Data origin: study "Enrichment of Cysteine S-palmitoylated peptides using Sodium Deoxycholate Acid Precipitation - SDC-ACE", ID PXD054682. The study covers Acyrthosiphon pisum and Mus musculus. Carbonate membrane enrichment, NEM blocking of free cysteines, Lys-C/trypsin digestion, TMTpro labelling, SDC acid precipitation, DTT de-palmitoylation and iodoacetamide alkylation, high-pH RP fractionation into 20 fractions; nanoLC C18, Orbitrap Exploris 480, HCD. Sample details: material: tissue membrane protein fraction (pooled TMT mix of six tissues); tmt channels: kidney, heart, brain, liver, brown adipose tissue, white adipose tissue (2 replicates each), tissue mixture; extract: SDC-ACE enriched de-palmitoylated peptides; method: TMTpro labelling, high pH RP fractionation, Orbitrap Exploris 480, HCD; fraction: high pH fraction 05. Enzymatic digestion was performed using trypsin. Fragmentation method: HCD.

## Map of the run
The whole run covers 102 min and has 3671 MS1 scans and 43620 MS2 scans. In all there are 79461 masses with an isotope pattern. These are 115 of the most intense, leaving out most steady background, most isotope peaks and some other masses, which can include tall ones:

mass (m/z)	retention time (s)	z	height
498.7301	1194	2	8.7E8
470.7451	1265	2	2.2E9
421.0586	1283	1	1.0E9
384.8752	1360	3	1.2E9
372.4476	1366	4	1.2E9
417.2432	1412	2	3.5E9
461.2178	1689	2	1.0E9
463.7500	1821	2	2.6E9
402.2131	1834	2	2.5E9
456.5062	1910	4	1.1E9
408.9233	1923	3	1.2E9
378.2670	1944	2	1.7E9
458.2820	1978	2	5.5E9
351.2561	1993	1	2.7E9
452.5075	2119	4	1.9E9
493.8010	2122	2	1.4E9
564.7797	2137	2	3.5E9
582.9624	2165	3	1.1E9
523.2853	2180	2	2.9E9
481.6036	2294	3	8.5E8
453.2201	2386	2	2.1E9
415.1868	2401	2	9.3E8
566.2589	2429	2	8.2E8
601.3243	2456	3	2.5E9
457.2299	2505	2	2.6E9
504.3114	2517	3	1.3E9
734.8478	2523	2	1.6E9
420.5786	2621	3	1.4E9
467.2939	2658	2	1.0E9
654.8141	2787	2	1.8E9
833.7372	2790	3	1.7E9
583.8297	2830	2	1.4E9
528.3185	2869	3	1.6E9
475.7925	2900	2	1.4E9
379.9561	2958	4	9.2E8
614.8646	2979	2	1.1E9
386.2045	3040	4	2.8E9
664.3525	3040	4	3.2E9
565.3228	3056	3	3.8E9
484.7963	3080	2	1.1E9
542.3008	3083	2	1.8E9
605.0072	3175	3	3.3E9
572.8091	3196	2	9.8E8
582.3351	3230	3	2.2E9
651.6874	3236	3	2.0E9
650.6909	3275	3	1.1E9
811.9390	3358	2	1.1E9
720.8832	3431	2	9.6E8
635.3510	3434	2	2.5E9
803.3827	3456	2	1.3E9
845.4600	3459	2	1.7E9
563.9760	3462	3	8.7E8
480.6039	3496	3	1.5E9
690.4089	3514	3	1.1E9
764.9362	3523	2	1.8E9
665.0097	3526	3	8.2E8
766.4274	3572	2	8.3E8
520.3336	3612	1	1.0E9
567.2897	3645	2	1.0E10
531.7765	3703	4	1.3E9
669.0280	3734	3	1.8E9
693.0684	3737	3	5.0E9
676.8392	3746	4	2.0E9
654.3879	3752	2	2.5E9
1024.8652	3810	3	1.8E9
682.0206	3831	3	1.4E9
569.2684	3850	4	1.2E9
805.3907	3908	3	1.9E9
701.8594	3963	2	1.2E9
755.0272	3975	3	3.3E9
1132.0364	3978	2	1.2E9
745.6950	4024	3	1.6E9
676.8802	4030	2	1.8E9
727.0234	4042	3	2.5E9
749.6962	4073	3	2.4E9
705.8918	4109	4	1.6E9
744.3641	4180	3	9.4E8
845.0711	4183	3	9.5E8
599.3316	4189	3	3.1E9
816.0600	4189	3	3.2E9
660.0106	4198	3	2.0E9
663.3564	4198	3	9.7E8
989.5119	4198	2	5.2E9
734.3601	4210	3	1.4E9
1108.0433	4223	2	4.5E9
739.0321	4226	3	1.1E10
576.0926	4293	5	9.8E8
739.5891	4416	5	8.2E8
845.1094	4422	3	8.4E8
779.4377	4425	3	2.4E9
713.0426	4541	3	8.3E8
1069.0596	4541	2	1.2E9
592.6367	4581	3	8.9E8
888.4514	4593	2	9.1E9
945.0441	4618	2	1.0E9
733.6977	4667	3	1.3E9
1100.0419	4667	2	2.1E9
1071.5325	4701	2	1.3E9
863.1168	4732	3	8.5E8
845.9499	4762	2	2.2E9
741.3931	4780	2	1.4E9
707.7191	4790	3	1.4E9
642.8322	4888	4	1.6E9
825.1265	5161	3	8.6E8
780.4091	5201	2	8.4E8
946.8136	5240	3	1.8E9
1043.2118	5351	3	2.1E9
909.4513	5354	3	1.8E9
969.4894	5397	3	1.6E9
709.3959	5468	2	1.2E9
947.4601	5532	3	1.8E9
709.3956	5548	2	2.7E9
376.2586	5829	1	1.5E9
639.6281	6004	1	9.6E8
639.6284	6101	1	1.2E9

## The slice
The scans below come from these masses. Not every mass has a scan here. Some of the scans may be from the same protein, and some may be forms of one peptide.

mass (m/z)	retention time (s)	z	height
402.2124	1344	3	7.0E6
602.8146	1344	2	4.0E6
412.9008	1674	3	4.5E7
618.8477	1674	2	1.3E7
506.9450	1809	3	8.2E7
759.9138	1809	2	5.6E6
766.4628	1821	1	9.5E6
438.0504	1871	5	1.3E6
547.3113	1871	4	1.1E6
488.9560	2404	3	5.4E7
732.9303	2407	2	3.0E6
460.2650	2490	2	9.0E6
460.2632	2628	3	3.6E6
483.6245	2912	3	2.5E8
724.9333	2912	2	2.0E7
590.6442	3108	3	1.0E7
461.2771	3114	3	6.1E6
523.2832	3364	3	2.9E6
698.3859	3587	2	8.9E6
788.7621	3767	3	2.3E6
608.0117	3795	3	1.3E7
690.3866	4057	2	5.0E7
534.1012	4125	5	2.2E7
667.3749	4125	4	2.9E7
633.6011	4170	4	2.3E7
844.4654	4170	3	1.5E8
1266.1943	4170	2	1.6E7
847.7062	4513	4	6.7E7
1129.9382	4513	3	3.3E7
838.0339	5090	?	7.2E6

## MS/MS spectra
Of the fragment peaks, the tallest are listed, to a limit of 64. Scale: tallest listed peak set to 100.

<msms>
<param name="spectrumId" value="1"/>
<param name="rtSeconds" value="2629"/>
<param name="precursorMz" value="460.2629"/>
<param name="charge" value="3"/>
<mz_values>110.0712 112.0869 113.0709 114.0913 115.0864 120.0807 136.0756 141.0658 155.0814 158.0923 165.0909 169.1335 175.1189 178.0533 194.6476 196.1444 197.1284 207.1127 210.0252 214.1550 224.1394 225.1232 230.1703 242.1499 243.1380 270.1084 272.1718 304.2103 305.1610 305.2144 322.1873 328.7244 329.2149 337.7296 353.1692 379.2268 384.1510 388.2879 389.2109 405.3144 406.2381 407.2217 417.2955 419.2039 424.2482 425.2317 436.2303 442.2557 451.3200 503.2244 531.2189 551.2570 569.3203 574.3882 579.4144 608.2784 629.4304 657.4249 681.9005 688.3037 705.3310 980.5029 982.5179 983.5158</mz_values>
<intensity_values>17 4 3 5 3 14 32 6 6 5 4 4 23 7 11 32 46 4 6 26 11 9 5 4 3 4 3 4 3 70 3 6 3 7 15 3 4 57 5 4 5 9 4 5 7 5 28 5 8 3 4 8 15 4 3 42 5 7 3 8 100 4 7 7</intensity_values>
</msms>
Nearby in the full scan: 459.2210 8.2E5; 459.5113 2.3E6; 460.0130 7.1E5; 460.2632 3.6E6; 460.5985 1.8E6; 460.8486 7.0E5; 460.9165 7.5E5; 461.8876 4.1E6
Best match: QLK(+304.21)PGDNFR [0.99]
Protein: Titin (Ttn, A2ASS6)
Ion assignments: [(112.0869, "imm R-NH3"), (120.0807, "imm F"), (155.0814, "internal PG"), (158.0923, "y1-NH3"), (175.1189, "y1"), (214.1550, "a2"), (224.1394, "b2-H2O"), (225.1232, "b2-NH3"), (242.1499, "b2"), (270.1084, "internal PGD"), (305.1610, "y2-NH3"), (305.2144, "whole tag"), (322.1873, "y2"), (328.7244, "b3-H2O^2"), (329.2149, "b3-NH3^2"), (337.7296, "b3^2"), (353.1692, "y6^2"), (384.1510, "internal PGDN"), (419.2039, "y3-NH3"), (436.2303, "y3"), (531.2189, "internal PGDNF"), (551.2570, "y4"), (569.3203, "y7^2"), (608.2784, "y5"), (657.4249, "b3-NH3"), (688.3037, "y6-NH3"), (705.3310, "y6")]

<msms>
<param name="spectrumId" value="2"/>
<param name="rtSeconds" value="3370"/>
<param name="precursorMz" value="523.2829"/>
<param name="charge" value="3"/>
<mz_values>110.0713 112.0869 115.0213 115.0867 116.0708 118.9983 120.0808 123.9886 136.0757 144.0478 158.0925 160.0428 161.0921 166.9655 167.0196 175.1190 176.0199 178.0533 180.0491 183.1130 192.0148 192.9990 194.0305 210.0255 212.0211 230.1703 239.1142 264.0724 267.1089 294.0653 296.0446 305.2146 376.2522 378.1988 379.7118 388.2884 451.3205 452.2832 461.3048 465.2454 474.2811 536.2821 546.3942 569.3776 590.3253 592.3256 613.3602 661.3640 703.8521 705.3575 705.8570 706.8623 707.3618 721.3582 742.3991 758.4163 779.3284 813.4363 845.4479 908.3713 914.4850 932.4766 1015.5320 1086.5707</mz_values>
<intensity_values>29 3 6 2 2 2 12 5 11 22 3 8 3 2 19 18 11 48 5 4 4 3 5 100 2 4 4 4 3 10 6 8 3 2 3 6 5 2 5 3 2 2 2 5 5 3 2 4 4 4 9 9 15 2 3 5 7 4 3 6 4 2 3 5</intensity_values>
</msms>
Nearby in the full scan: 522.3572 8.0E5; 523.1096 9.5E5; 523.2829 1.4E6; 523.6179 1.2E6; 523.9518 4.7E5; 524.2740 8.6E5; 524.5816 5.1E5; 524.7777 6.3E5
Best match: (+304.21)-C(+57.02)ATTAERWLR [0.70] or something unlisted [0.30]
Protein: Titin (Ttn, A2ASS6), if the peptide is right
Ion assignments: [(112.0869, "imm R-NH3"), (158.0925, "y1-NH3"), (175.1190, "y1"), (305.2146, "whole tag"), (465.2454, "b1"), (474.2811, "y3"), (536.2821, "b2"), (613.3602, "y4-NH3"), (742.3991, "y5-NH3"), (813.4363, "y6-NH3"), (914.4850, "y7-NH3"), (1015.5320, "y8-NH3"), (1086.5707, "y9-NH3")]

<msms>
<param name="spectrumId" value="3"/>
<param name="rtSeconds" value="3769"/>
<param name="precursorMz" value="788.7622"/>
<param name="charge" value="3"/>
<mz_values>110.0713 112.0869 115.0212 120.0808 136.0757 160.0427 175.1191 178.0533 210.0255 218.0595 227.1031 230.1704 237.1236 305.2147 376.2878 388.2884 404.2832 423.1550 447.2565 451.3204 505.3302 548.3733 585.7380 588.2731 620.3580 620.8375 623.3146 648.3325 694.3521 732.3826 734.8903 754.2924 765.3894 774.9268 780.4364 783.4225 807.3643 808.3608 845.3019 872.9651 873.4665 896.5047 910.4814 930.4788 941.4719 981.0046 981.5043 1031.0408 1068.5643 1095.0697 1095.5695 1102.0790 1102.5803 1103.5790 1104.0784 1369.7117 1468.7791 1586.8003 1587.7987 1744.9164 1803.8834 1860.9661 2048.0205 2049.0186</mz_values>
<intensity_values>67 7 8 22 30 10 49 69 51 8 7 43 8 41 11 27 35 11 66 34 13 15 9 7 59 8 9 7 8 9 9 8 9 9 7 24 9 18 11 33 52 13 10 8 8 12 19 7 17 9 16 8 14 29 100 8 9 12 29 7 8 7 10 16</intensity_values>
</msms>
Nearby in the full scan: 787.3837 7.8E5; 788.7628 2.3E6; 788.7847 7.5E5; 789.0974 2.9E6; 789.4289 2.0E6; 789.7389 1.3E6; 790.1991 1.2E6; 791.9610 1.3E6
Best match: (+304.21)-VTN(+0.98)YIVEK(+304.21)C(+57.02)ATTAER [0.99]
Protein: Titin (Ttn, A2ASS6)
Ion assignments: [(112.0869, "imm R-NH3"), (136.0757, "imm Y"), (175.1191, "y1"), (305.2147, "whole tag"), (376.2878, "a1"), (404.2832, "b1"), (505.3302, "b2"), (620.3580, "b3"), (620.8375, "y8^2"), (648.3325, "y6"), (734.8903, "y10^2"), (783.4225, "b4"), (808.3608, "y7"), (872.9651, "y12^2"), (873.4665, "y12^2 isotope"), (896.5047, "b5"), (930.4788, "y13^2"), (981.0046, "y14^2"), (981.5043, "y14^2 isotope"), (1369.7117, "y9"), (1468.7791, "y10"), (1744.9164, "y12")]

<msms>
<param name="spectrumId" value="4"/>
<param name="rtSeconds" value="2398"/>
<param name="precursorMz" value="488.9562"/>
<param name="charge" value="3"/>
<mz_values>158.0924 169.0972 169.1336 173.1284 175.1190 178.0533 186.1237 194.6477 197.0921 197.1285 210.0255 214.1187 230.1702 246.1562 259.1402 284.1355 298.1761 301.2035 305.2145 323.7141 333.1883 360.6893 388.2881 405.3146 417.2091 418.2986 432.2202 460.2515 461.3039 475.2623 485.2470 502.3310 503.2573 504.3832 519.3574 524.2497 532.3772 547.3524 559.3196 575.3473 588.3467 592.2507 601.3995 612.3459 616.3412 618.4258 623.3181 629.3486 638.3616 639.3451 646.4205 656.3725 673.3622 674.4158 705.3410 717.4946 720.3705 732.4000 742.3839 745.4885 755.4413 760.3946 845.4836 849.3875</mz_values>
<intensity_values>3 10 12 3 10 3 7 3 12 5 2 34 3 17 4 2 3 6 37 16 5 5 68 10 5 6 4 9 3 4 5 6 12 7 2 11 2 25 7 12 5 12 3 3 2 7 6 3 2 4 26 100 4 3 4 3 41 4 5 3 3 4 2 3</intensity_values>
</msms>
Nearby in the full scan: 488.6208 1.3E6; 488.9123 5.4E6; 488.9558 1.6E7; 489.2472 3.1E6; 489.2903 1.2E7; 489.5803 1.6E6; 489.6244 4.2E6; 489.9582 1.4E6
Best match: VNK(+304.21)VPVTM(+15.99)TR [0.99]
Protein: Titin (Ttn, A2ASS6)
Ion assignments: [(158.0924, "y1-NH3"), (175.1190, "y1"), (186.1237, "a2"), (197.0921, "b2-NH3"), (214.1187, "b2"), (259.1402, "y2-NH3"), (298.1761, "internal PVT"), (305.2145, "whole tag"), (323.7141, "b3^2"), (360.6893, "y6^2"), (460.2515, "y4-CH4SO"), (524.2497, "y4"), (559.3196, "y5-CH4SO"), (618.4258, "a3"), (623.3181, "y5"), (646.4205, "b3"), (656.3725, "y6-CH4SO"), (717.4946, "a4"), (720.3705, "y6"), (745.4885, "b4"), (755.4413, "y7-CH4SO")]

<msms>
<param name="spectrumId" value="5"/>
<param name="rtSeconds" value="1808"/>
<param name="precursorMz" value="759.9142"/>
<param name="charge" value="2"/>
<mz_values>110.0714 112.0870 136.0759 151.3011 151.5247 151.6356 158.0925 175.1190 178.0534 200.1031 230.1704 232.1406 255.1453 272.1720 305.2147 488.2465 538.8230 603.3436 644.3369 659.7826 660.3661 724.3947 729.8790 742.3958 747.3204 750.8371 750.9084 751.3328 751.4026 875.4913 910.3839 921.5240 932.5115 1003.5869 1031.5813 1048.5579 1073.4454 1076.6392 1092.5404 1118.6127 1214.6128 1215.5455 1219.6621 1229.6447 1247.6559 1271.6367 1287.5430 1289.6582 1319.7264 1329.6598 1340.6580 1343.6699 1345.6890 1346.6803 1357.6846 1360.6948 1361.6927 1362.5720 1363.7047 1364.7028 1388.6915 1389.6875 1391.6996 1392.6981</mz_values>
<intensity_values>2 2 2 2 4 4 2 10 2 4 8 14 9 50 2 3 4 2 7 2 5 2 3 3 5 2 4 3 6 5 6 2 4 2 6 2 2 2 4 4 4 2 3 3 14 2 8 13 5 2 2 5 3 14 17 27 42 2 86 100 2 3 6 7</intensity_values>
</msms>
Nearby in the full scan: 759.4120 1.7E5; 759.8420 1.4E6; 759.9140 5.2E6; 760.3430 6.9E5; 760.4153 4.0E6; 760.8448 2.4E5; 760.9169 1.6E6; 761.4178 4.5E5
Best match: AQNEK(+304.21)GVSEPR [0.99]
Protein: Titin (Ttn, A2ASS6)
Ion assignments: [(112.0870, "imm R-NH3"), (158.0925, "y1-NH3"), (175.1190, "y1"), (200.1031, "b2"), (255.1453, "y2-NH3"), (272.1720, "y2"), (305.2147, "whole tag"), (488.2465, "y4"), (538.8230, "y7^2"), (603.3436, "y8^2"), (644.3369, "y6"), (660.3661, "y9^2"), (724.3947, "y10^2"), (750.9084, "parent-H2O^2"), (751.4026, "parent-NH3^2"), (875.4913, "b5"), (932.5115, "b6"), (1003.5869, "a7"), (1031.5813, "b7"), (1076.6392, "y7"), (1118.6127, "b8"), (1219.6621, "a9"), (1229.6447, "b9-H2O"), (1247.6559, "b9"), (1319.7264, "y9")]

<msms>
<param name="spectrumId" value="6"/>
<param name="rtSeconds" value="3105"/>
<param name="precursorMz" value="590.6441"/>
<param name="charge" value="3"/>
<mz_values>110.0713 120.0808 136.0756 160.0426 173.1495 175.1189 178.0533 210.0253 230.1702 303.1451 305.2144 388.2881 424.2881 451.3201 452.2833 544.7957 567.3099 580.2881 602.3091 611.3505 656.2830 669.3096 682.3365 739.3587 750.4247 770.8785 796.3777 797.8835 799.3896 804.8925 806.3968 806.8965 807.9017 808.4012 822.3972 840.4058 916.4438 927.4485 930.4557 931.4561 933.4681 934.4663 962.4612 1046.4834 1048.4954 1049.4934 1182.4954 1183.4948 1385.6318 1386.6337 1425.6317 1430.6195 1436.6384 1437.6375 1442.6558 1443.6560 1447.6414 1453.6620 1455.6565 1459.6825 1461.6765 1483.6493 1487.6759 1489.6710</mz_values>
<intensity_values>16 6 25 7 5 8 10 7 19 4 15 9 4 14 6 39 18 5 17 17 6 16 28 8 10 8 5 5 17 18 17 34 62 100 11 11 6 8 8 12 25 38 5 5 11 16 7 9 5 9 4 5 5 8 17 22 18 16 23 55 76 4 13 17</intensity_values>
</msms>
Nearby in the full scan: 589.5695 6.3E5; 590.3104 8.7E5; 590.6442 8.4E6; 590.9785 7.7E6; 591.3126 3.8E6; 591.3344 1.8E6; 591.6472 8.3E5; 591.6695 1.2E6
Best match: (+304.21)-FDDGTYRC(+57.02)K(+304.21) [0.99]
Protein: Titin (Ttn, A2ASS6)
Ion assignments: [(120.0808, "imm F"), (136.0756, "imm Y"), (305.2144, "whole tag"), (424.2881, "a1"), (451.3201, "y1"), (452.2833, "b1"), (544.7957, "y6^2"), (567.3099, "b2"), (580.2881, "b7^2"), (602.3091, "y7^2"), (611.3505, "y2"), (682.3365, "b3"), (739.3587, "b4"), (750.4247, "y3-NH3"), (822.3972, "b5-H2O"), (840.4058, "b5")]

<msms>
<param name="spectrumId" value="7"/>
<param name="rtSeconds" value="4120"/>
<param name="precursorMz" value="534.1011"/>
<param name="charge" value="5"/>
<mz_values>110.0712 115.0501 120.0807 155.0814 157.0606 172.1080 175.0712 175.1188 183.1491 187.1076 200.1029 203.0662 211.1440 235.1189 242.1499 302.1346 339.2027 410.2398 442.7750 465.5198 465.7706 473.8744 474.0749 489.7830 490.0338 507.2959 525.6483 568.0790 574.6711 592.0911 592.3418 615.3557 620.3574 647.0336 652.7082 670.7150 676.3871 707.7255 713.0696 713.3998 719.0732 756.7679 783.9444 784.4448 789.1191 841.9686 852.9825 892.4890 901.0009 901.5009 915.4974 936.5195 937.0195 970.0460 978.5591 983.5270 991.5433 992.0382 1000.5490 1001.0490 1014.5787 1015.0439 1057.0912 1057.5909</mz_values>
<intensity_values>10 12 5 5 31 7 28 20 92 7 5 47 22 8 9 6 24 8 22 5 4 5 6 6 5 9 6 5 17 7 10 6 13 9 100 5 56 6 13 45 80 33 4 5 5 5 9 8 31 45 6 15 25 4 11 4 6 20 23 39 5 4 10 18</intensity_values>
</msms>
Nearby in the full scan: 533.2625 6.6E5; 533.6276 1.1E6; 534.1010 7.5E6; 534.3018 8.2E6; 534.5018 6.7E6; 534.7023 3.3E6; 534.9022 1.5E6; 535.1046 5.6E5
Best match: SDVPIQAPHFK(+304.21)EELRNLNVR [0.99]
Protein: Titin (Ttn, A2ASS6)
Ion assignments: [(110.0712, "imm H"), (120.0807, "imm F"), (172.1080, "internal QA-CO"), (175.0712, "a2"), (175.1188, "y1"), (183.1491, "internal PI-CO"), (200.1029, "internal QA"), (203.0662, "b2"), (211.1440, "internal PI"), (235.1189, "internal PH"), (242.1499, "internal IQ"), (302.1346, "b3"), (339.2027, "internal PIQ"), (410.2398, "internal PIQA"), (442.7750, "y7^2"), (473.8744, "y17^5"), (474.0749, "y17^5 isotope"), (507.2959, "y8^2"), (525.6483, "y10^3"), (574.6711, "y11^3"), (615.3557, "y5"), (620.3574, "y12^3"), (652.7082, "y13^3"), (676.3871, "y14^3"), (719.0732, "y15^3"), (756.7679, "y16^3"), (789.1191, "y17^3"), (852.9825, "y11-NH3^2"), (970.0460, "y13-NH3^2"), (978.5591, "y13^2")]

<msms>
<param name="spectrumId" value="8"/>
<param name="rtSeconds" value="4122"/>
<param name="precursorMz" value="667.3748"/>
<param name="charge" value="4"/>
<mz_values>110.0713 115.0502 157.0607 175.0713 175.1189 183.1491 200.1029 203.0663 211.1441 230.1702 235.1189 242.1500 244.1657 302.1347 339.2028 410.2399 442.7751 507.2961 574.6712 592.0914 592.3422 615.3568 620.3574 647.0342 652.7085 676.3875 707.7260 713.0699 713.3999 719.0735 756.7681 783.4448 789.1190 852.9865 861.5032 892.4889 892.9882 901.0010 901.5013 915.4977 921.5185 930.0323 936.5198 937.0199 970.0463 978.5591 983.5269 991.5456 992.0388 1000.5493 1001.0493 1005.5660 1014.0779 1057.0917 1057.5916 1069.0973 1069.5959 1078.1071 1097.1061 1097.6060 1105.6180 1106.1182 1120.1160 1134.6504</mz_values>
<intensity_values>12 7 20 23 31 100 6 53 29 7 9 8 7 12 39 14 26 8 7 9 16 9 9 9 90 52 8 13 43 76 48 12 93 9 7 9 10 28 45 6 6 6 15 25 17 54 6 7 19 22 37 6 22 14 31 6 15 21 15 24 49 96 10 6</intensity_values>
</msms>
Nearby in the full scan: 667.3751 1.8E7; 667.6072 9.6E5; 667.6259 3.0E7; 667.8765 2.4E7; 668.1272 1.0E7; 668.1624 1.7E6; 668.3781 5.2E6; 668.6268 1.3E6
Same neutral mass as scan 7, in a different charge state and at about the same time. Recurring here: that scan's y11^3, y12^3, y13^2, y13^3, y14^3, y15^3, y16^3 and y17^3.
Best match: SDVPIQAPHFK(+304.21)EELRNLNVR [0.99]
Protein: Titin (Ttn, A2ASS6)
Ion assignments: [(110.0713, "imm H"), (175.0713, "a2"), (175.1189, "y1"), (183.1491, "internal PI-CO"), (200.1029, "internal QA"), (203.0663, "b2"), (211.1441, "internal PI"), (235.1189, "internal PH"), (242.1500, "internal IQ"), (302.1347, "b3"), (339.2028, "internal PIQ"), (410.2399, "internal PIQA"), (442.7751, "y7^2"), (507.2961, "y8^2"), (574.6712, "y11^3"), (592.0914, "y17^4"), (592.3422, "y17^4 isotope"), (615.3568, "y5"), (620.3574, "y12^3"), (652.7085, "y13^3"), (676.3875, "y14^3"), (719.0735, "y15^3"), (756.7681, "y16^3"), (789.1190, "y17^3"), (852.9865, "y11-NH3^2"), (861.5032, "y11^2"), (921.5185, "y12-NH3^2"), (930.0323, "y12^2"), (970.0463, "y13-NH3^2"), (978.5591, "y13^2"), (1005.5660, "y14-NH3^2"), (1014.0779, "y14^2"), (1069.0973, "y15-H2O^2"), (1069.5959, "y15-NH3^2"), (1078.1071, "y15^2"), (1134.6504, "y16^2")]

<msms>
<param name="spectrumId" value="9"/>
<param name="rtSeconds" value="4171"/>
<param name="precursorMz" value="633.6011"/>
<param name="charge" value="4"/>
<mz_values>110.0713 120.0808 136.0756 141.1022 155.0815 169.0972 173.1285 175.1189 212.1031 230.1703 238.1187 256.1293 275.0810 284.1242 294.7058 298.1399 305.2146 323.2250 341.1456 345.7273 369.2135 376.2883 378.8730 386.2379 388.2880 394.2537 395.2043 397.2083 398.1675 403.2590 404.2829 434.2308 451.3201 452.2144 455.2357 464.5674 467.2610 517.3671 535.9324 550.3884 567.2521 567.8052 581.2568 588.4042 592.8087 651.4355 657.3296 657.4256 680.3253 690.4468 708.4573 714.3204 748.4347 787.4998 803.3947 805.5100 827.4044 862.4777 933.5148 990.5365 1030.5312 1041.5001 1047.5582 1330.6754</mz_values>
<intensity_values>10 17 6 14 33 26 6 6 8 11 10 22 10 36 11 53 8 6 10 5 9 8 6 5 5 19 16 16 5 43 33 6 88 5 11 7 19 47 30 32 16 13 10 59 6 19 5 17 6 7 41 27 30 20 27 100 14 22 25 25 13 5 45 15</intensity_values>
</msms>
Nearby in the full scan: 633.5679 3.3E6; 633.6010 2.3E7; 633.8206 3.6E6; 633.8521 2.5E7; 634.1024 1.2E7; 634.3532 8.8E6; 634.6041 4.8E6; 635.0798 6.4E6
Best match: (+304.21)-VLAC(+57.02)NAGGPGEPAEVPGTVK(+304.21) [0.99]
Protein: Titin (Ttn, A2ASS6)
Ion assignments: [(141.1022, "internal PA-CO"), (155.0815, "internal GP"), (169.0972, "internal PA"), (212.1031, "internal GGP"), (238.1187, "internal PGT-H2O"), (256.1293, "internal PGT"), (275.0810, "internal C(+57.02)N"), (284.1242, "internal PGE"), (298.1399, "internal EPA"), (305.2146, "whole tag"), (341.1456, "internal GPGE"), (345.7273, "y4-H2O^2"), (376.2883, "a1"), (394.2537, "y5-H2O^2"), (397.2083, "internal PAEV"), (403.2590, "y5^2"), (404.2829, "b1"), (451.3201, "y1"), (452.2144, "internal PGEPA"), (517.3671, "b2"), (550.3884, "y2"), (581.2568, "internal PGEPAE"), (588.4042, "b3"), (651.4355, "y3"), (690.4468, "y4-H2O"), (708.4573, "y4"), (748.4347, "b4"), (787.4998, "y5-H2O"), (805.5100, "y5"), (862.4777, "b5"), (933.5148, "b6"), (990.5365, "b7"), (1030.5312, "b8-NH3"), (1047.5582, "b8"), (1330.6754, "b11")]

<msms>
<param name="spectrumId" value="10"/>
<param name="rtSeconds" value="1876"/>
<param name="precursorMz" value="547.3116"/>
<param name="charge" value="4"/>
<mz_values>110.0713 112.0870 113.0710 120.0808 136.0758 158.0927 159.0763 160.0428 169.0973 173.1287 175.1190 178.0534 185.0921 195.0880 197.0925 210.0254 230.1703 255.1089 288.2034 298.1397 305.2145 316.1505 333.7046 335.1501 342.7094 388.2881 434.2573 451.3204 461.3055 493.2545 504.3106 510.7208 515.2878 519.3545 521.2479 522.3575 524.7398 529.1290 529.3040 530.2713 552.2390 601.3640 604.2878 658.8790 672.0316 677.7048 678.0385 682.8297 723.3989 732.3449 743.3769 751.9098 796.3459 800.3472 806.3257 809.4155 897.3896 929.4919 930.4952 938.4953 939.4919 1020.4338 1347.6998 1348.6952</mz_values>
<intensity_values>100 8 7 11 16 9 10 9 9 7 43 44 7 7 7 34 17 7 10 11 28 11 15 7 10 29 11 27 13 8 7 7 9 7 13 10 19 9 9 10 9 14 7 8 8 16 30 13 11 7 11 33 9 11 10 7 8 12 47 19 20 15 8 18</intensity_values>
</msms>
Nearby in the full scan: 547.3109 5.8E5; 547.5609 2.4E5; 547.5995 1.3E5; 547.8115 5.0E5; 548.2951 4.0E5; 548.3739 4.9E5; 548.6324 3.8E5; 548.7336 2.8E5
Best match: NK(+304.21)HGEDSC(+57.02)K(+304.21)AK(+304.21) [0.99]
Protein: Titin (Ttn, A2ASS6)
Ion assignments: [(110.0713, "imm H"), (305.2145, "whole tag"), (333.7046, "b3-H2O^2"), (342.7094, "b3^2"), (451.3204, "y1"), (493.2545, "b6^2"), (519.3545, "a2"), (522.3575, "y2"), (601.3640, "y5^2"), (658.8790, "y6^2"), (723.3989, "y7^2"), (751.9098, "y8^2")]

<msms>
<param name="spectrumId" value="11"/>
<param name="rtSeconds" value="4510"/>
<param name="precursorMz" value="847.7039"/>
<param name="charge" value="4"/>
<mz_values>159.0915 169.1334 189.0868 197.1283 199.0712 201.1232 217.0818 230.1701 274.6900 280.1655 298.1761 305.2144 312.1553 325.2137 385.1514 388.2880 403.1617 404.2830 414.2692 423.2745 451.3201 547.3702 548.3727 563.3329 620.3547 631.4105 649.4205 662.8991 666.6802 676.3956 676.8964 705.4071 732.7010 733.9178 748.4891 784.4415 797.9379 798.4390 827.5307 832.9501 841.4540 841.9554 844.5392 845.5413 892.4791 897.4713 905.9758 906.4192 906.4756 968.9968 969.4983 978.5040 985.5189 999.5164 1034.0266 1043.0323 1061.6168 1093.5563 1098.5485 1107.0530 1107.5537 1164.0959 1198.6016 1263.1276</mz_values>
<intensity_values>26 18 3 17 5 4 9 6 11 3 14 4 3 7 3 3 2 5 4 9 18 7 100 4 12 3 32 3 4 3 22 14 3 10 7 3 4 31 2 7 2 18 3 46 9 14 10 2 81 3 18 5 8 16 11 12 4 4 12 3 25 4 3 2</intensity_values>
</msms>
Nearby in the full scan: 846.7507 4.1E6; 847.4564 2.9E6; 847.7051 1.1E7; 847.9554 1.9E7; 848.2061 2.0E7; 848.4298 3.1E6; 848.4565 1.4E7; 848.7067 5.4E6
Best match: (+304.21)-VK(+304.21)C(+57.02)ENLGGESEWSEISEPVTPK(+304.21) [0.99]
Protein: Titin (Ttn, A2ASS6)
Ion assignments: [(159.0915, "imm W"), (169.1334, "internal PV-CO"), (189.0868, "internal ES-CO"), (197.1283, "internal PV"), (199.0712, "internal ES-H2O"), (201.1232, "internal IS"), (217.0818, "internal ES"), (274.6900, "y2^2"), (280.1655, "internal PVT-H2O"), (298.1761, "internal PVT"), (305.2144, "whole tag"), (325.2137, "y3^2"), (385.1514, "internal SEW-H2O"), (403.1617, "internal SEW"), (404.2830, "b1"), (414.2692, "y5-H2O^2"), (423.2745, "y5^2"), (451.3201, "y1"), (548.3727, "y2"), (563.3329, "b4^2"), (620.3547, "b5^2"), (631.4105, "y3-H2O"), (649.4205, "y3"), (676.8964, "b6^2"), (705.4071, "b7^2"), (733.9178, "b8^2"), (748.4891, "y4"), (798.4390, "b9^2"), (827.5307, "y5-H2O"), (832.9501, "b10-H2O^2"), (841.9554, "b10^2"), (845.5413, "y5"), (897.4713, "b11-H2O^2"), (906.4756, "b11^2"), (999.5164, "b12^2"), (1034.0266, "b13-H2O^2"), (1043.0323, "b13^2"), (1061.6168, "y7"), (1098.5485, "b14-H2O^2"), (1107.5537, "b14^2"), (1164.0959, "b15^2"), (1198.6016, "b16-H2O^2"), (1263.1276, "b17-H2O^2")]

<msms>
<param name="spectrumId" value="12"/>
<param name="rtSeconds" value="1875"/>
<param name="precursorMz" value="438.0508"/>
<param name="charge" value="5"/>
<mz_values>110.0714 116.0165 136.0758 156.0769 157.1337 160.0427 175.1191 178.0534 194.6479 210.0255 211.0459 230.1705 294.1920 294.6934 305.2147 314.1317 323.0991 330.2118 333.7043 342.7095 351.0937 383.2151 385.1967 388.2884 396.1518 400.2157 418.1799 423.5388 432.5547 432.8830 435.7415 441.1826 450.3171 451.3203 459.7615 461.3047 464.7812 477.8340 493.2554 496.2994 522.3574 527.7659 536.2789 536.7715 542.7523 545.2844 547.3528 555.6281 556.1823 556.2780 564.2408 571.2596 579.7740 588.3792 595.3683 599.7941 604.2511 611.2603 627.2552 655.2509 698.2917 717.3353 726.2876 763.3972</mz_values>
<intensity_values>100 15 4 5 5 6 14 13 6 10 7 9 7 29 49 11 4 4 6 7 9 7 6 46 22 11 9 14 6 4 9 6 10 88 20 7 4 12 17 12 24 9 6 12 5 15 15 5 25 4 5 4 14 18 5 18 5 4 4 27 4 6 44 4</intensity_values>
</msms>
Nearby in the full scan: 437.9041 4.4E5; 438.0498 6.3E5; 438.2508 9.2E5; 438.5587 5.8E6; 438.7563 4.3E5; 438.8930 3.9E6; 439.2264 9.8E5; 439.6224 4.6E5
The same neutral mass as scan 10, in a different charge state and at about the same time. Shared peaks include that scan's b3^2, b6^2, y1 and y2.
Best match: NK(+304.21)HGEDSC(+57.02)K(+304.21)AK(+304.21) [0.99]
Protein: Titin (Ttn, A2ASS6)
Ion assignments: [(110.0714, "imm H"), (305.2147, "whole tag"), (333.7043, "b3-H2O^2"), (342.7095, "b3^2"), (435.7415, "b5^2"), (451.3203, "y1"), (477.8340, "y3^2"), (493.2554, "b6^2"), (522.3574, "y2"), (527.7659, "b7-H2O^2"), (536.7715, "b7^2"), (547.3528, "b2"), (555.6281, "b9^3")]

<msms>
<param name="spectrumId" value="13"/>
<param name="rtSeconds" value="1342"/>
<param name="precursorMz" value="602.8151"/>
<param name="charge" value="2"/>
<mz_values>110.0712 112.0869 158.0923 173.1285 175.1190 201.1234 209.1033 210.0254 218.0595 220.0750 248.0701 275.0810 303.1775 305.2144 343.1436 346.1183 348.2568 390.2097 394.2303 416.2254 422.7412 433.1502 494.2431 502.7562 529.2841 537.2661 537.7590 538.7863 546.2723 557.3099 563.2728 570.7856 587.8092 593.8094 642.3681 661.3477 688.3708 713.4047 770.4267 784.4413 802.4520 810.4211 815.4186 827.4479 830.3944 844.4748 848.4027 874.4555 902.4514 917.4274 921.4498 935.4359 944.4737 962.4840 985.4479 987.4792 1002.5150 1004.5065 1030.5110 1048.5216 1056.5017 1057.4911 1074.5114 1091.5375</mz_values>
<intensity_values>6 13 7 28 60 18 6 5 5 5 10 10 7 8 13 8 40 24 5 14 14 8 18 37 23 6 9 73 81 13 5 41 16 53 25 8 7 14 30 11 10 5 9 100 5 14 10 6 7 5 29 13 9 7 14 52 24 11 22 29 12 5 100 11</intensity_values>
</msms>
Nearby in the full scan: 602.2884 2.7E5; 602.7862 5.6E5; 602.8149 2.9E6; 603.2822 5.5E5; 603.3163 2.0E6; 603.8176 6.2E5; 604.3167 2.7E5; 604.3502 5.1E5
Best match: ISC(+57.02)GGAIRSQR [0.99]
Protein: Titin (Ttn, A2ASS6)
Ion assignments: [(112.0869, "imm R-NH3"), (158.0923, "y1-NH3"), (173.1285, "a2"), (175.1190, "y1"), (201.1234, "b2"), (218.0595, "internal C(+57.02)G"), (220.0750, "internal SC(+57.02)-CO"), (248.0701, "internal SC(+57.02)"), (275.0810, "internal C(+57.02)GG"), (303.1775, "y2"), (343.1436, "b3-H2O"), (346.1183, "internal C(+57.02)GGA"), (390.2097, "y3"), (394.2303, "y7^2"), (422.7412, "y8^2"), (494.2431, "y9-NH3^2"), (502.7562, "y9^2"), (529.2841, "y4-NH3"), (537.2661, "y10-H2O^2"), (537.7590, "y10-NH3^2"), (546.2723, "y10^2"), (593.8094, "parent-H2O^2"), (642.3681, "y5-NH3"), (713.4047, "y6-NH3"), (770.4267, "y7-NH3"), (815.4186, "b8"), (827.4479, "y8-NH3"), (844.4748, "y8"), (874.4555, "a9"), (902.4514, "b9"), (987.4792, "y9-NH3"), (1002.5150, "a10"), (1004.5065, "y9"), (1030.5110, "b10"), (1074.5114, "y10-NH3"), (1091.5375, "y10")]

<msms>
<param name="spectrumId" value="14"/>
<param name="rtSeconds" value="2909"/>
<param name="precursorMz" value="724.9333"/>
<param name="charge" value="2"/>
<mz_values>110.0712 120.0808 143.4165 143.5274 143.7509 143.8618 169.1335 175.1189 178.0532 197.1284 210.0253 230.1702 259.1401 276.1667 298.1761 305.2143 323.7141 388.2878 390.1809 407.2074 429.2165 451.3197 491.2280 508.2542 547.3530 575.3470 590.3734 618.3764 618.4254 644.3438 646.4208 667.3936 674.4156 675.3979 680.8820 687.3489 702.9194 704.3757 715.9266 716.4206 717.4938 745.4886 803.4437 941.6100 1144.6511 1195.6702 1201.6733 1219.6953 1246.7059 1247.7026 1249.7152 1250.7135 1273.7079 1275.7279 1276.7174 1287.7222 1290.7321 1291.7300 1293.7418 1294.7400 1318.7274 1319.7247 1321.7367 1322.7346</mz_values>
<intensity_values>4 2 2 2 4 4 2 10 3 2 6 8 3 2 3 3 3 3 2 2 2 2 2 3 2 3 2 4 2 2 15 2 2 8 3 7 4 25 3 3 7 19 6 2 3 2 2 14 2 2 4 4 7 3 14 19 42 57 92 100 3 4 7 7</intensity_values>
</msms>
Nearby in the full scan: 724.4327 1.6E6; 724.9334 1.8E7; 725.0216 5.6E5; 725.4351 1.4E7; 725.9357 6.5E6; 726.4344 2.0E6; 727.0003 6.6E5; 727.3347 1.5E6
Against scan 4, this peptide measures about 15.99 Da lighter. Recurring here: that scan's b3, b4 and y1. Shifted by that mass: that scan's y4 to 508.2542, y6 to 704.3757.
Best match: VNK(+304.21)VPVTMTR [0.99]
Protein: Titin (Ttn, A2ASS6)
Ion assignments: [(175.1189, "y1"), (259.1401, "y2-NH3"), (276.1667, "y2"), (298.1761, "internal PVT"), (305.2143, "whole tag"), (390.1809, "y3-NH3"), (407.2074, "y3"), (429.2165, "internal PVTM"), (491.2280, "y4-NH3"), (508.2542, "y4"), (618.3764, "y8^2"), (618.4254, "a3"), (646.4208, "b3"), (675.3979, "y9^2"), (687.3489, "y6-NH3"), (704.3757, "y6"), (715.9266, "parent-H2O^2"), (716.4206, "parent-NH3^2"), (717.4938, "a4"), (745.4886, "b4"), (803.4437, "y7"), (941.6100, "b6")]

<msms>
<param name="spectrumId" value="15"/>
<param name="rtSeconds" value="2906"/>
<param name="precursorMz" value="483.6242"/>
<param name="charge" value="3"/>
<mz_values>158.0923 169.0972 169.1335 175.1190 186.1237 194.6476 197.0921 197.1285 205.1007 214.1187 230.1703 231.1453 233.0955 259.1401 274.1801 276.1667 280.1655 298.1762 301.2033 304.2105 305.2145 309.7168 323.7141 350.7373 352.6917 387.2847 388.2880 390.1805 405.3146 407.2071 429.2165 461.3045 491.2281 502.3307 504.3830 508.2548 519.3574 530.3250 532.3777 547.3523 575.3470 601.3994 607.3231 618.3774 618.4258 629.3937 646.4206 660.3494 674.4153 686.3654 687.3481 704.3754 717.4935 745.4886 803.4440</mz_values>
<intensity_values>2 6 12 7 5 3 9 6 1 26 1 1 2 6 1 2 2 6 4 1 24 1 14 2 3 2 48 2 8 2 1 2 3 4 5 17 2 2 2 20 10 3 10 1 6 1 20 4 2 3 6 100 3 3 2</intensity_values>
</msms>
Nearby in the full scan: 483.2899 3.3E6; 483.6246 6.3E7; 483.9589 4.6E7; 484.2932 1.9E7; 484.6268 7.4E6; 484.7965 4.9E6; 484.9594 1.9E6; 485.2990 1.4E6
The same neutral mass as scan 14, in a different charge state and at about the same time. Recurring here: that scan's b4, y1, y2, y3, y4, y6, y7 and y8^2.
Best match: VNK(+304.21)VPVTMTR [0.99]
Protein: Titin (Ttn, A2ASS6)
Ion assignments: [(158.0923, "y1-NH3"), (169.1335, "internal VP-CO"), (175.1190, "y1"), (186.1237, "a2"), (197.0921, "b2-NH3"), (197.1285, "internal VP"), (205.1007, "internal TM-CO"), (214.1187, "b2"), (233.0955, "internal TM"), (259.1401, "y2-NH3"), (276.1667, "y2"), (280.1655, "internal PVT-H2O"), (298.1762, "internal PVT"), (305.2145, "whole tag"), (323.7141, "b3^2"), (352.6917, "y6^2"), (390.1805, "y3-NH3"), (407.2071, "y3"), (429.2165, "internal PVTM"), (491.2281, "y4-NH3"), (504.3830, "internal K(+304.21)V-CO"), (508.2548, "y4"), (519.3574, "internal NK(+304.21)-CO"), (532.3777, "internal K(+304.21)V"), (547.3523, "internal NK(+304.21)"), (607.3231, "y5"), (618.3774, "y8^2"), (618.4258, "a3"), (629.3937, "b3-NH3"), (646.4206, "b3"), (686.3654, "y6-H2O"), (687.3481, "y6-NH3"), (704.3754, "y6"), (717.4935, "a4"), (745.4886, "b4"), (803.4440, "y7")]

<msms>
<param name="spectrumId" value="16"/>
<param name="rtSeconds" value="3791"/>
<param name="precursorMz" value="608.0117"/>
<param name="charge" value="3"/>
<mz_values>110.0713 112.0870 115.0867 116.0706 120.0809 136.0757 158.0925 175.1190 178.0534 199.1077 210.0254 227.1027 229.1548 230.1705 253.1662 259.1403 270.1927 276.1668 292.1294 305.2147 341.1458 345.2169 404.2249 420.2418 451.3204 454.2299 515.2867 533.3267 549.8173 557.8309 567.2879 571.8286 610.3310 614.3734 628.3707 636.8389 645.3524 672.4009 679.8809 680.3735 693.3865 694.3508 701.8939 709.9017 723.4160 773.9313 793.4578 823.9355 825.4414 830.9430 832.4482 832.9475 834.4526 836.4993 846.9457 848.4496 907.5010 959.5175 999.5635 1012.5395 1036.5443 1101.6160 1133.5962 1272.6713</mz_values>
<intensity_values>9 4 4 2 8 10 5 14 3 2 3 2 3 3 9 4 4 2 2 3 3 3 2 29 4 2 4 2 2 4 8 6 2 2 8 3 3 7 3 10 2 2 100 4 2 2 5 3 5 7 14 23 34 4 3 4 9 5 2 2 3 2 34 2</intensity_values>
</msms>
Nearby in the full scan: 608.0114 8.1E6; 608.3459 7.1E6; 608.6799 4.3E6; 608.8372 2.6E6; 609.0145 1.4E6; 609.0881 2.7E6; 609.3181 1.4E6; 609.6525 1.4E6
Best match: (+304.21)-DIRPENIIYQTR [0.99]
Protein: Titin (Ttn, A2ASS6)
Ion assignments: [(112.0870, "imm R-NH3"), (136.0757, "imm Y"), (158.0925, "y1-NH3"), (175.1190, "y1"), (199.1077, "internal PE-CO"), (227.1027, "internal PE"), (259.1403, "y2-NH3"), (270.1927, "internal IR"), (276.1668, "y2"), (292.1294, "internal YQ"), (305.2147, "whole tag"), (341.1458, "internal PEN"), (345.2169, "b3^2"), (404.2249, "y3"), (420.2418, "b1"), (454.2299, "internal PENI"), (515.2867, "b6^2"), (533.3267, "b2"), (567.2879, "y4"), (571.8286, "b7^2"), (628.3707, "b8^2"), (636.8389, "y10-NH3^2"), (645.3524, "y10^2"), (672.4009, "b3-NH3"), (680.3735, "y5"), (693.3865, "y11-NH3^2"), (701.8939, "y11^2"), (709.9017, "b9^2"), (773.9313, "b10^2"), (793.4578, "y6"), (907.5010, "y7"), (1012.5395, "b6-NH3"), (1036.5443, "y8"), (1133.5962, "y9"), (1272.6713, "y10-NH3")]

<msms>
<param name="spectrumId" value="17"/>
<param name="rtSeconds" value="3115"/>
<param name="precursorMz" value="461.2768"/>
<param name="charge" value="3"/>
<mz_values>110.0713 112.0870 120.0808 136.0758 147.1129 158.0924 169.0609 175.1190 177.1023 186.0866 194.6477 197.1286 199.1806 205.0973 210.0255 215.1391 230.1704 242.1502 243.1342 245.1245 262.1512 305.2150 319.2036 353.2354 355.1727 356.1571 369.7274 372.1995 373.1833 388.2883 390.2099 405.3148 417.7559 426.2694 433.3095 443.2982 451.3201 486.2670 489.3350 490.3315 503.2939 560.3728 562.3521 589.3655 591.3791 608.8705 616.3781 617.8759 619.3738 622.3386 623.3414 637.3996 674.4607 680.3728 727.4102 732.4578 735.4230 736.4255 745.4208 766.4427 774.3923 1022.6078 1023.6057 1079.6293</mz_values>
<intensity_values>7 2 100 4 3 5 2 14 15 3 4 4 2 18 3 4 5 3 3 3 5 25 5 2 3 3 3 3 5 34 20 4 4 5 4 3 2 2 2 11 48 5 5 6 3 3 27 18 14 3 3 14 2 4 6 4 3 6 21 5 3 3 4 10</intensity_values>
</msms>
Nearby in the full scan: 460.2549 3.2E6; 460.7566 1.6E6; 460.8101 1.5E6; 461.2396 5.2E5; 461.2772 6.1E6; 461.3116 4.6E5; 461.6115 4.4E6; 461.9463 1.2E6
Best match: FGK(+304.21)ELIQSR [0.99]
Protein: Titin (Ttn, A2ASS6)
Ion assignments: [(112.0870, "imm R-NH3"), (120.0808, "imm F"), (158.0924, "y1-NH3"), (175.1190, "y1"), (177.1023, "a2"), (205.0973, "b2"), (215.1391, "internal EL-CO"), (242.1502, "internal IQ"), (243.1342, "internal EL"), (245.1245, "y2-NH3"), (262.1512, "y2"), (305.2150, "whole tag"), (319.2036, "b3^2"), (372.1995, "y3-H2O"), (373.1833, "y3-NH3"), (390.2099, "y3"), (486.2670, "y4-NH3"), (490.3315, "internal GK(+304.21)"), (503.2939, "y4"), (562.3521, "internal K(+304.21)E"), (589.3655, "y7^2"), (608.8705, "y8-H2O^2"), (616.3781, "y5"), (617.8759, "y8^2"), (619.3738, "internal GK(+304.21)E"), (637.3996, "b3"), (727.4102, "y6-H2O"), (732.4578, "internal GK(+304.21)EL"), (745.4208, "y6"), (766.4427, "b4")]

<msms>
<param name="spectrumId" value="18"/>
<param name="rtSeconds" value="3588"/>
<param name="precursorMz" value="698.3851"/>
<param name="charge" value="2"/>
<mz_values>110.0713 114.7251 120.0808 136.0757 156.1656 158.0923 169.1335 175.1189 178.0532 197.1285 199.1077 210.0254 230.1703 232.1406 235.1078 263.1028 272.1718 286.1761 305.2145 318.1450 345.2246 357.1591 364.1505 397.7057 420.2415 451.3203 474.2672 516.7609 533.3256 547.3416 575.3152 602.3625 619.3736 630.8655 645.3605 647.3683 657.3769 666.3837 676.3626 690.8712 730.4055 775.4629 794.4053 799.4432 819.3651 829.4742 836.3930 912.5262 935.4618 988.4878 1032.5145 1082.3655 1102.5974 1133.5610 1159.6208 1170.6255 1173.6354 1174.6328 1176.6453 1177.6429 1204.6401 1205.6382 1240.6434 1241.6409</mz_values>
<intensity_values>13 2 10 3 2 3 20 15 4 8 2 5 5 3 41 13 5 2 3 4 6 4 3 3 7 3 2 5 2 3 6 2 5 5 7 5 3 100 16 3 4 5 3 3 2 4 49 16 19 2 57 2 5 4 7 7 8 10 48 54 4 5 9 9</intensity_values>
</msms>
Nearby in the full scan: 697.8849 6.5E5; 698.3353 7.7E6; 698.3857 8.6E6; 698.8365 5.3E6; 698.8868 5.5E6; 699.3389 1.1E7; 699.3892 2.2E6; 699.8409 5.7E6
Best match: (+304.21)-DLNM(+15.99)VVSAAR [0.90]
Protein: Titin (Ttn, A2ASS6)
Ion assignments: [(158.0923, "y1-NH3"), (175.1189, "y1"), (305.2145, "whole tag"), (420.2415, "b1"), (533.3256, "b2"), (602.3625, "y6"), (619.3736, "a3"), (647.3683, "b3"), (666.3837, "parent-CH4SO^2"), (730.4055, "b4-CH4SO"), (794.4053, "b4"), (799.4432, "y8-CH4SO"), (829.4742, "b5-CH4SO"), (912.5262, "y9-CH4SO")]

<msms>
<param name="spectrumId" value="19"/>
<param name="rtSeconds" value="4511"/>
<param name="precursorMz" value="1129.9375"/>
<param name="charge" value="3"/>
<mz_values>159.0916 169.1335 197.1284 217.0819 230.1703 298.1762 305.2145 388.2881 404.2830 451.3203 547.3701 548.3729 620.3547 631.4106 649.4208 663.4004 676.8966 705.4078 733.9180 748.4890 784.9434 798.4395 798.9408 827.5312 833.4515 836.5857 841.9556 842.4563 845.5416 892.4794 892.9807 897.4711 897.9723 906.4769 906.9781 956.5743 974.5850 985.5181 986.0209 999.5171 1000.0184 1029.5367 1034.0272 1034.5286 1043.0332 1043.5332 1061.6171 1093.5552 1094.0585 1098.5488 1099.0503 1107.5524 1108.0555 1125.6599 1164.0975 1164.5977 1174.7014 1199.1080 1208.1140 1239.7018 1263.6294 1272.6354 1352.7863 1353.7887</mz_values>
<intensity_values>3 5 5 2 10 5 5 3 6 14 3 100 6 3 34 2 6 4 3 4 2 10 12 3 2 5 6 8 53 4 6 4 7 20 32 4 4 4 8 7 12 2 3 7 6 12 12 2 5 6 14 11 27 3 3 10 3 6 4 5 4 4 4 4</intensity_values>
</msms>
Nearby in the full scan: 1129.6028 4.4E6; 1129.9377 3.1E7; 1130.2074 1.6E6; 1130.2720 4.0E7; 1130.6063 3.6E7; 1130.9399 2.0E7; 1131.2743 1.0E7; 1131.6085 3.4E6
The same neutral mass as scan 11, at another charge and at about the same time. The peaks in common include scan 11's b14^2, b15^2, y1, y2, y3, y4, y5 and y7.
Best match: (+304.21)-VK(+304.21)C(+57.02)ENLGGESEWSEISEPVTPK(+304.21) [0.99]
Protein: Titin (Ttn, A2ASS6)
Ion assignments: [(159.0916, "imm W"), (169.1335, "internal PV-CO"), (197.1284, "internal PV"), (217.0819, "internal ES"), (298.1762, "internal PVT"), (305.2145, "whole tag"), (404.2830, "b1"), (451.3203, "y1"), (548.3729, "y2"), (620.3547, "b5^2"), (631.4106, "y3-H2O"), (649.4208, "y3"), (676.8966, "b6^2"), (705.4078, "b7^2"), (733.9180, "b8^2"), (748.4890, "y4"), (798.4395, "b9^2"), (798.9408, "b9^2 isotope"), (827.5312, "y5-H2O"), (836.5857, "b2"), (841.9556, "b10^2"), (842.4563, "b10^2 isotope"), (845.5416, "y5"), (897.4711, "b11-H2O^2"), (897.9723, "b11-NH3^2"), (906.4769, "b11^2"), (906.9781, "b11^2 isotope"), (956.5743, "y6-H2O"), (974.5850, "y6"), (999.5171, "b12^2"), (1000.0184, "b12^2 isotope"), (1034.0272, "b13-H2O^2"), (1034.5286, "b13-NH3^2"), (1043.0332, "b13^2"), (1043.5332, "b13^2 isotope"), (1061.6171, "y7"), (1098.5488, "b14-H2O^2"), (1099.0503, "b14-NH3^2"), (1107.5524, "b14^2"), (1108.0555, "b14^2 isotope"), (1125.6599, "b4"), (1164.0975, "b15^2"), (1174.7014, "y8"), (1199.1080, "b16-NH3^2"), (1239.7018, "b5"), (1263.6294, "b17-NH3^2"), (1352.7863, "b6"), (1353.7887, "b6 isotope")]

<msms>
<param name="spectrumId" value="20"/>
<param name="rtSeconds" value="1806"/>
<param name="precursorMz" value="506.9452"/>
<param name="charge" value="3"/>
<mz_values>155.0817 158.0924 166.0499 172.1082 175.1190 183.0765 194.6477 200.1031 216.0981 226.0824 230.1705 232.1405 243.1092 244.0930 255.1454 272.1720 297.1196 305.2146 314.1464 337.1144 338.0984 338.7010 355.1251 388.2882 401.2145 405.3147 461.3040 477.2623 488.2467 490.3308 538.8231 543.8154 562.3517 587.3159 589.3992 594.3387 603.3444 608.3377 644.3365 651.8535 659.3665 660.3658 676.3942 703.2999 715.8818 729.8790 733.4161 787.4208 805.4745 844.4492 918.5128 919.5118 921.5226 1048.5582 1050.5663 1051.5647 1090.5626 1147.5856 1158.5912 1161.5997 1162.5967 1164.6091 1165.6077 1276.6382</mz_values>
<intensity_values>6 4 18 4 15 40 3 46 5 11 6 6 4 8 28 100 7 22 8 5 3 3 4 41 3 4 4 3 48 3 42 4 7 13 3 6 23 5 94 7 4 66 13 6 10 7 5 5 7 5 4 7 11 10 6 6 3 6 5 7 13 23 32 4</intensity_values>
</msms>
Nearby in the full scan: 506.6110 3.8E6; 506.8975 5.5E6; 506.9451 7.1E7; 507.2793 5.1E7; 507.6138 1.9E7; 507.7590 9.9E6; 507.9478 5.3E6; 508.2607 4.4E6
Same neutral mass as scan 5, at another charge and at about the same time. The peaks in common include that scan's b2, y1, y2, y4, y6, y7^2, y8^2 and y9^2.
Best match: AQNEK(+304.21)GVSEPR [0.99]
Protein: Titin (Ttn, A2ASS6)
Ion assignments: [(158.0924, "y1-NH3"), (172.1082, "a2"), (175.1190, "y1"), (183.0765, "b2-NH3"), (200.1031, "b2"), (216.0981, "internal NE-CO"), (226.0824, "internal NE-H2O"), (243.1092, "internal QN"), (244.0930, "internal NE"), (255.1454, "y2-NH3"), (272.1720, "y2"), (297.1196, "b3-NH3"), (305.2146, "whole tag"), (314.1464, "b3"), (401.2145, "y3"), (488.2467, "y4"), (490.3308, "internal K(+304.21)G"), (538.8231, "y7^2"), (562.3517, "internal EK(+304.21)"), (587.3159, "y5"), (589.3992, "internal K(+304.21)GV"), (594.3387, "y8-H2O^2"), (603.3444, "y8^2"), (644.3365, "y6"), (651.8535, "y9-NH3^2"), (660.3658, "y9^2"), (676.3942, "internal NEK(+304.21)"), (715.8818, "y10-NH3^2"), (733.4161, "internal NEK(+304.21)G")]

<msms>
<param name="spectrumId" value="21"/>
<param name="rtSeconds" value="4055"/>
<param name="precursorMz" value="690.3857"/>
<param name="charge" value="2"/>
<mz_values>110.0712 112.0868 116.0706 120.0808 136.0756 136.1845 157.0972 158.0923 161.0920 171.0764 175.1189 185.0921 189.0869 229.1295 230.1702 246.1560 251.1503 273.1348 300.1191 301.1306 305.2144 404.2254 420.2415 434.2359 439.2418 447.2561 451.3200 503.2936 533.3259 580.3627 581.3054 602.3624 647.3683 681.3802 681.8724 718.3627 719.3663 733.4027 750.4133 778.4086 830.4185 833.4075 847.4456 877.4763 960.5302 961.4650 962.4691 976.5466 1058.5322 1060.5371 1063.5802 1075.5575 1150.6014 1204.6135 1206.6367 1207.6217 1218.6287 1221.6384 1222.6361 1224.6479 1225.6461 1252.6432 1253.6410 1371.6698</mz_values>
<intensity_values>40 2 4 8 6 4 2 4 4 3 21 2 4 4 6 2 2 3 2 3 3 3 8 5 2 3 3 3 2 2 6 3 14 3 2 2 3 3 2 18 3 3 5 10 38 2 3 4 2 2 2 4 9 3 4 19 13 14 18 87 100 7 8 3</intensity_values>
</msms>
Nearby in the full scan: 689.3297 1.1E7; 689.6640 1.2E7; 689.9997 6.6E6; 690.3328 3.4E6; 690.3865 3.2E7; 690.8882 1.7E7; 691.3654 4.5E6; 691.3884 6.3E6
Compared with scan 18, the neutral mass is about 16.00 Da lighter. The peaks in common include that scan's b1, b2, b3, y1 and y6. Moved by the same mass: that scan's b4 to 778.4086.
Best match: (+304.21)-DLNMVVSAAR [0.99]
Protein: Titin (Ttn, A2ASS6)
Ion assignments: [(112.0868, "imm R-NH3"), (158.0923, "y1-NH3"), (175.1189, "y1"), (229.1295, "y2-NH3"), (246.1560, "y2"), (305.2144, "whole tag"), (404.2254, "y4"), (420.2415, "b1"), (503.2936, "y5"), (533.3259, "b2"), (602.3624, "y6"), (647.3683, "b3"), (681.3802, "parent-H2O^2"), (681.8724, "parent-NH3^2"), (733.4027, "y7"), (750.4133, "a4"), (778.4086, "b4"), (830.4185, "y8-NH3"), (847.4456, "y8"), (877.4763, "b5"), (960.5302, "y9"), (976.5466, "b6"), (1063.5802, "b7")]

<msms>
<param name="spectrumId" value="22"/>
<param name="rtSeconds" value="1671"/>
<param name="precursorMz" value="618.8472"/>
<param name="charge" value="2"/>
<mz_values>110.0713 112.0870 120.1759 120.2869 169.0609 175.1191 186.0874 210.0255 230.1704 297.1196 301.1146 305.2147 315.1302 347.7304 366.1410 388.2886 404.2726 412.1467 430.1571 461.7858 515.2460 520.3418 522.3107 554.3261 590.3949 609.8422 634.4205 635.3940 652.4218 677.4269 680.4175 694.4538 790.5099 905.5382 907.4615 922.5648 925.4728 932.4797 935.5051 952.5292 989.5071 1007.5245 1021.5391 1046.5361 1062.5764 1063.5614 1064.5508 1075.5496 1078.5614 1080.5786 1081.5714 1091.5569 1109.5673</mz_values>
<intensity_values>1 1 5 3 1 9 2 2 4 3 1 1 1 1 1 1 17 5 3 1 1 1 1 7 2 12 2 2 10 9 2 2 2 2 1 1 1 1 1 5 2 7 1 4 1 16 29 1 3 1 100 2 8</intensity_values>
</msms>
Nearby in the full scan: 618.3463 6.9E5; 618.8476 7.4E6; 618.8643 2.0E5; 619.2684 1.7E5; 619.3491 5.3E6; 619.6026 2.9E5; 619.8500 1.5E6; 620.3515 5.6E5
Best match: EGQDISK(+304.21)R [0.99]
Protein: Titin (Ttn, A2ASS6)
Ion assignments: [(112.0870, "imm R-NH3"), (169.0609, "b2-H2O"), (175.1191, "y1"), (297.1196, "b3-H2O"), (301.1146, "internal GQD"), (305.2147, "whole tag"), (315.1302, "b3"), (404.2726, "y4^2"), (412.1467, "b4-H2O"), (430.1571, "b4"), (461.7858, "y5^2"), (554.3261, "y7^2"), (590.3949, "y2-NH3"), (609.8422, "parent-H2O^2"), (677.4269, "y3-NH3"), (694.4538, "y3"), (790.5099, "y4-NH3"), (905.5382, "y5-NH3"), (922.5648, "y5"), (1062.5764, "b7")]

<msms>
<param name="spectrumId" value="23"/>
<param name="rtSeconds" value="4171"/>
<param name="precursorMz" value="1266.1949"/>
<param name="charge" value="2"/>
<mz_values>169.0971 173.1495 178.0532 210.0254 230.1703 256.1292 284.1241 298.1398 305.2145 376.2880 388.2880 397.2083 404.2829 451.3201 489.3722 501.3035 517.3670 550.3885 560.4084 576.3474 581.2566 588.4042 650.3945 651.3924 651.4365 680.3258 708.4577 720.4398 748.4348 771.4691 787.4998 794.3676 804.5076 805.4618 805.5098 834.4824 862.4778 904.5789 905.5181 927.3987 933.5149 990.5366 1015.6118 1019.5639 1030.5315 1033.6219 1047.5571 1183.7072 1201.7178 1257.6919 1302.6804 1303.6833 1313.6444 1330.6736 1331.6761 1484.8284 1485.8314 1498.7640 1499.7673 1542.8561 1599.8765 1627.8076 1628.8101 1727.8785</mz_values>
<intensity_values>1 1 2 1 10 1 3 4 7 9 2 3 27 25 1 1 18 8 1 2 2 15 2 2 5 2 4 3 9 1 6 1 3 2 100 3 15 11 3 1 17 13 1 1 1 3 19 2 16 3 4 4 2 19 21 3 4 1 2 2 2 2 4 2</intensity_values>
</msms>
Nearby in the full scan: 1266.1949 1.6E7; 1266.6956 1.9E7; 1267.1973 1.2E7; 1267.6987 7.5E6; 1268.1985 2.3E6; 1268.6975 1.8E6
Same neutral mass as scan 9, in a different charge state and at about the same time. Recurring here: scan 9's b7, b8, b11, y1, y2, y3, y4 and y5.
Best match: (+304.21)-VLAC(+57.02)NAGGPGEPAEVPGTVK(+304.21) [0.99]
Protein: Titin (Ttn, A2ASS6)
Ion assignments: [(169.0971, "internal PA"), (256.1292, "internal PGT"), (284.1241, "internal PGE"), (298.1398, "internal EPA"), (305.2145, "whole tag"), (376.2880, "a1"), (397.2083, "internal PAEV"), (404.2829, "b1"), (451.3201, "y1"), (489.3722, "a2"), (517.3670, "b2"), (550.3885, "y2"), (560.4084, "a3"), (581.2566, "internal PGEPAE"), (588.4042, "b3"), (651.4365, "y3"), (708.4577, "y4"), (720.4398, "a4"), (748.4348, "b4"), (787.4998, "y5-H2O"), (805.5098, "y5"), (834.4824, "a5"), (862.4778, "b5"), (904.5789, "y6"), (905.5181, "a6"), (933.5149, "b6"), (990.5366, "b7"), (1015.6118, "y7-H2O"), (1019.5639, "a8"), (1030.5315, "b8-NH3"), (1033.6219, "y7"), (1047.5571, "b8"), (1183.7072, "y9-H2O"), (1201.7178, "y9"), (1302.6804, "a11"), (1303.6833, "a11 isotope"), (1313.6444, "b11-NH3"), (1330.6736, "b11"), (1331.6761, "b11 isotope"), (1484.8284, "y12"), (1485.8314, "y12 isotope"), (1498.7640, "b13"), (1499.7673, "b13 isotope"), (1627.8076, "b14"), (1628.8101, "b14 isotope")]

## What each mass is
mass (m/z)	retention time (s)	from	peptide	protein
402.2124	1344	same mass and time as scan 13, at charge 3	ISC(+57.02)GGAIRSQR	Ttn
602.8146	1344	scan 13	ISC(+57.02)GGAIRSQR	Ttn
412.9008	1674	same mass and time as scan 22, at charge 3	EGQDISK(+304.21)R	Ttn
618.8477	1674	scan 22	EGQDISK(+304.21)R	Ttn
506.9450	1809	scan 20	AQNEK(+304.21)GVSEPR	Ttn
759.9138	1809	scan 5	AQNEK(+304.21)GVSEPR	Ttn
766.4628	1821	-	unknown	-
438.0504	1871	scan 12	NK(+304.21)HGEDSC(+57.02)K(+304.21)AK(+304.21)	Ttn
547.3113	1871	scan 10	NK(+304.21)HGEDSC(+57.02)K(+304.21)AK(+304.21)	Ttn
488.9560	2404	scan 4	VNK(+304.21)VPVTM(+15.99)TR	Ttn
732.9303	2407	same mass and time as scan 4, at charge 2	VNK(+304.21)VPVTM(+15.99)TR	Ttn
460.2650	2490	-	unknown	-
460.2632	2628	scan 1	QLK(+304.21)PGDNFR	Ttn
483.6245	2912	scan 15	VNK(+304.21)VPVTMTR	Ttn
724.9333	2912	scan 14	VNK(+304.21)VPVTMTR	Ttn
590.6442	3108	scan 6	(+304.21)-FDDGTYRC(+57.02)K(+304.21)	Ttn
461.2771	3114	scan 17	FGK(+304.21)ELIQSR	Ttn
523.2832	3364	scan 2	(+304.21)-C(+57.02)ATTAERWLR (uncertain)	Ttn, if the peptide is right
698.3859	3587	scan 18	(+304.21)-DLNM(+15.99)VVSAAR	Ttn
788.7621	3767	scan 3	(+304.21)-VTN(+0.98)YIVEK(+304.21)C(+57.02)ATTAER	Ttn
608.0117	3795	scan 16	(+304.21)-DIRPENIIYQTR	Ttn
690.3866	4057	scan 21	(+304.21)-DLNMVVSAAR	Ttn
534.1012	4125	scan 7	SDVPIQAPHFK(+304.21)EELRNLNVR	Ttn
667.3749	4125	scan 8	SDVPIQAPHFK(+304.21)EELRNLNVR	Ttn
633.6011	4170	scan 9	(+304.21)-VLAC(+57.02)NAGGPGEPAEVPGTVK(+304.21)	Ttn
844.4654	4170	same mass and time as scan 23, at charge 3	(+304.21)-VLAC(+57.02)NAGGPGEPAEVPGTVK(+304.21)	Ttn
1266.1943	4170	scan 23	(+304.21)-VLAC(+57.02)NAGGPGEPAEVPGTVK(+304.21)	Ttn
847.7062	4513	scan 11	(+304.21)-VK(+304.21)C(+57.02)ENLGGESEWSEISEPVTPK(+304.21)	Ttn
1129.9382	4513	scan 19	(+304.21)-VK(+304.21)C(+57.02)ENLGGESEWSEISEPVTPK(+304.21)	Ttn
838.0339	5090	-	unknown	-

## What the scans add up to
- Scans 1, 3, 4, 5, 6, 7, 8, 9, 10, 11, 12, 13, 14, 15, 16, 17, 18, 19, 20, 21, 22 and 23: 14 peptides of Titin (Ttn, A2ASS6). These scans cover residues 31500-31510, 31770-31779, 31896-31915, 31962-31969, 32358-32366, 32688-32729, 32942-32956, 33160-33171, 33186-33194, 33322-33342, 33423-33431 and 33557-33567 of its 35213 residues. Scan 2 may belong here too.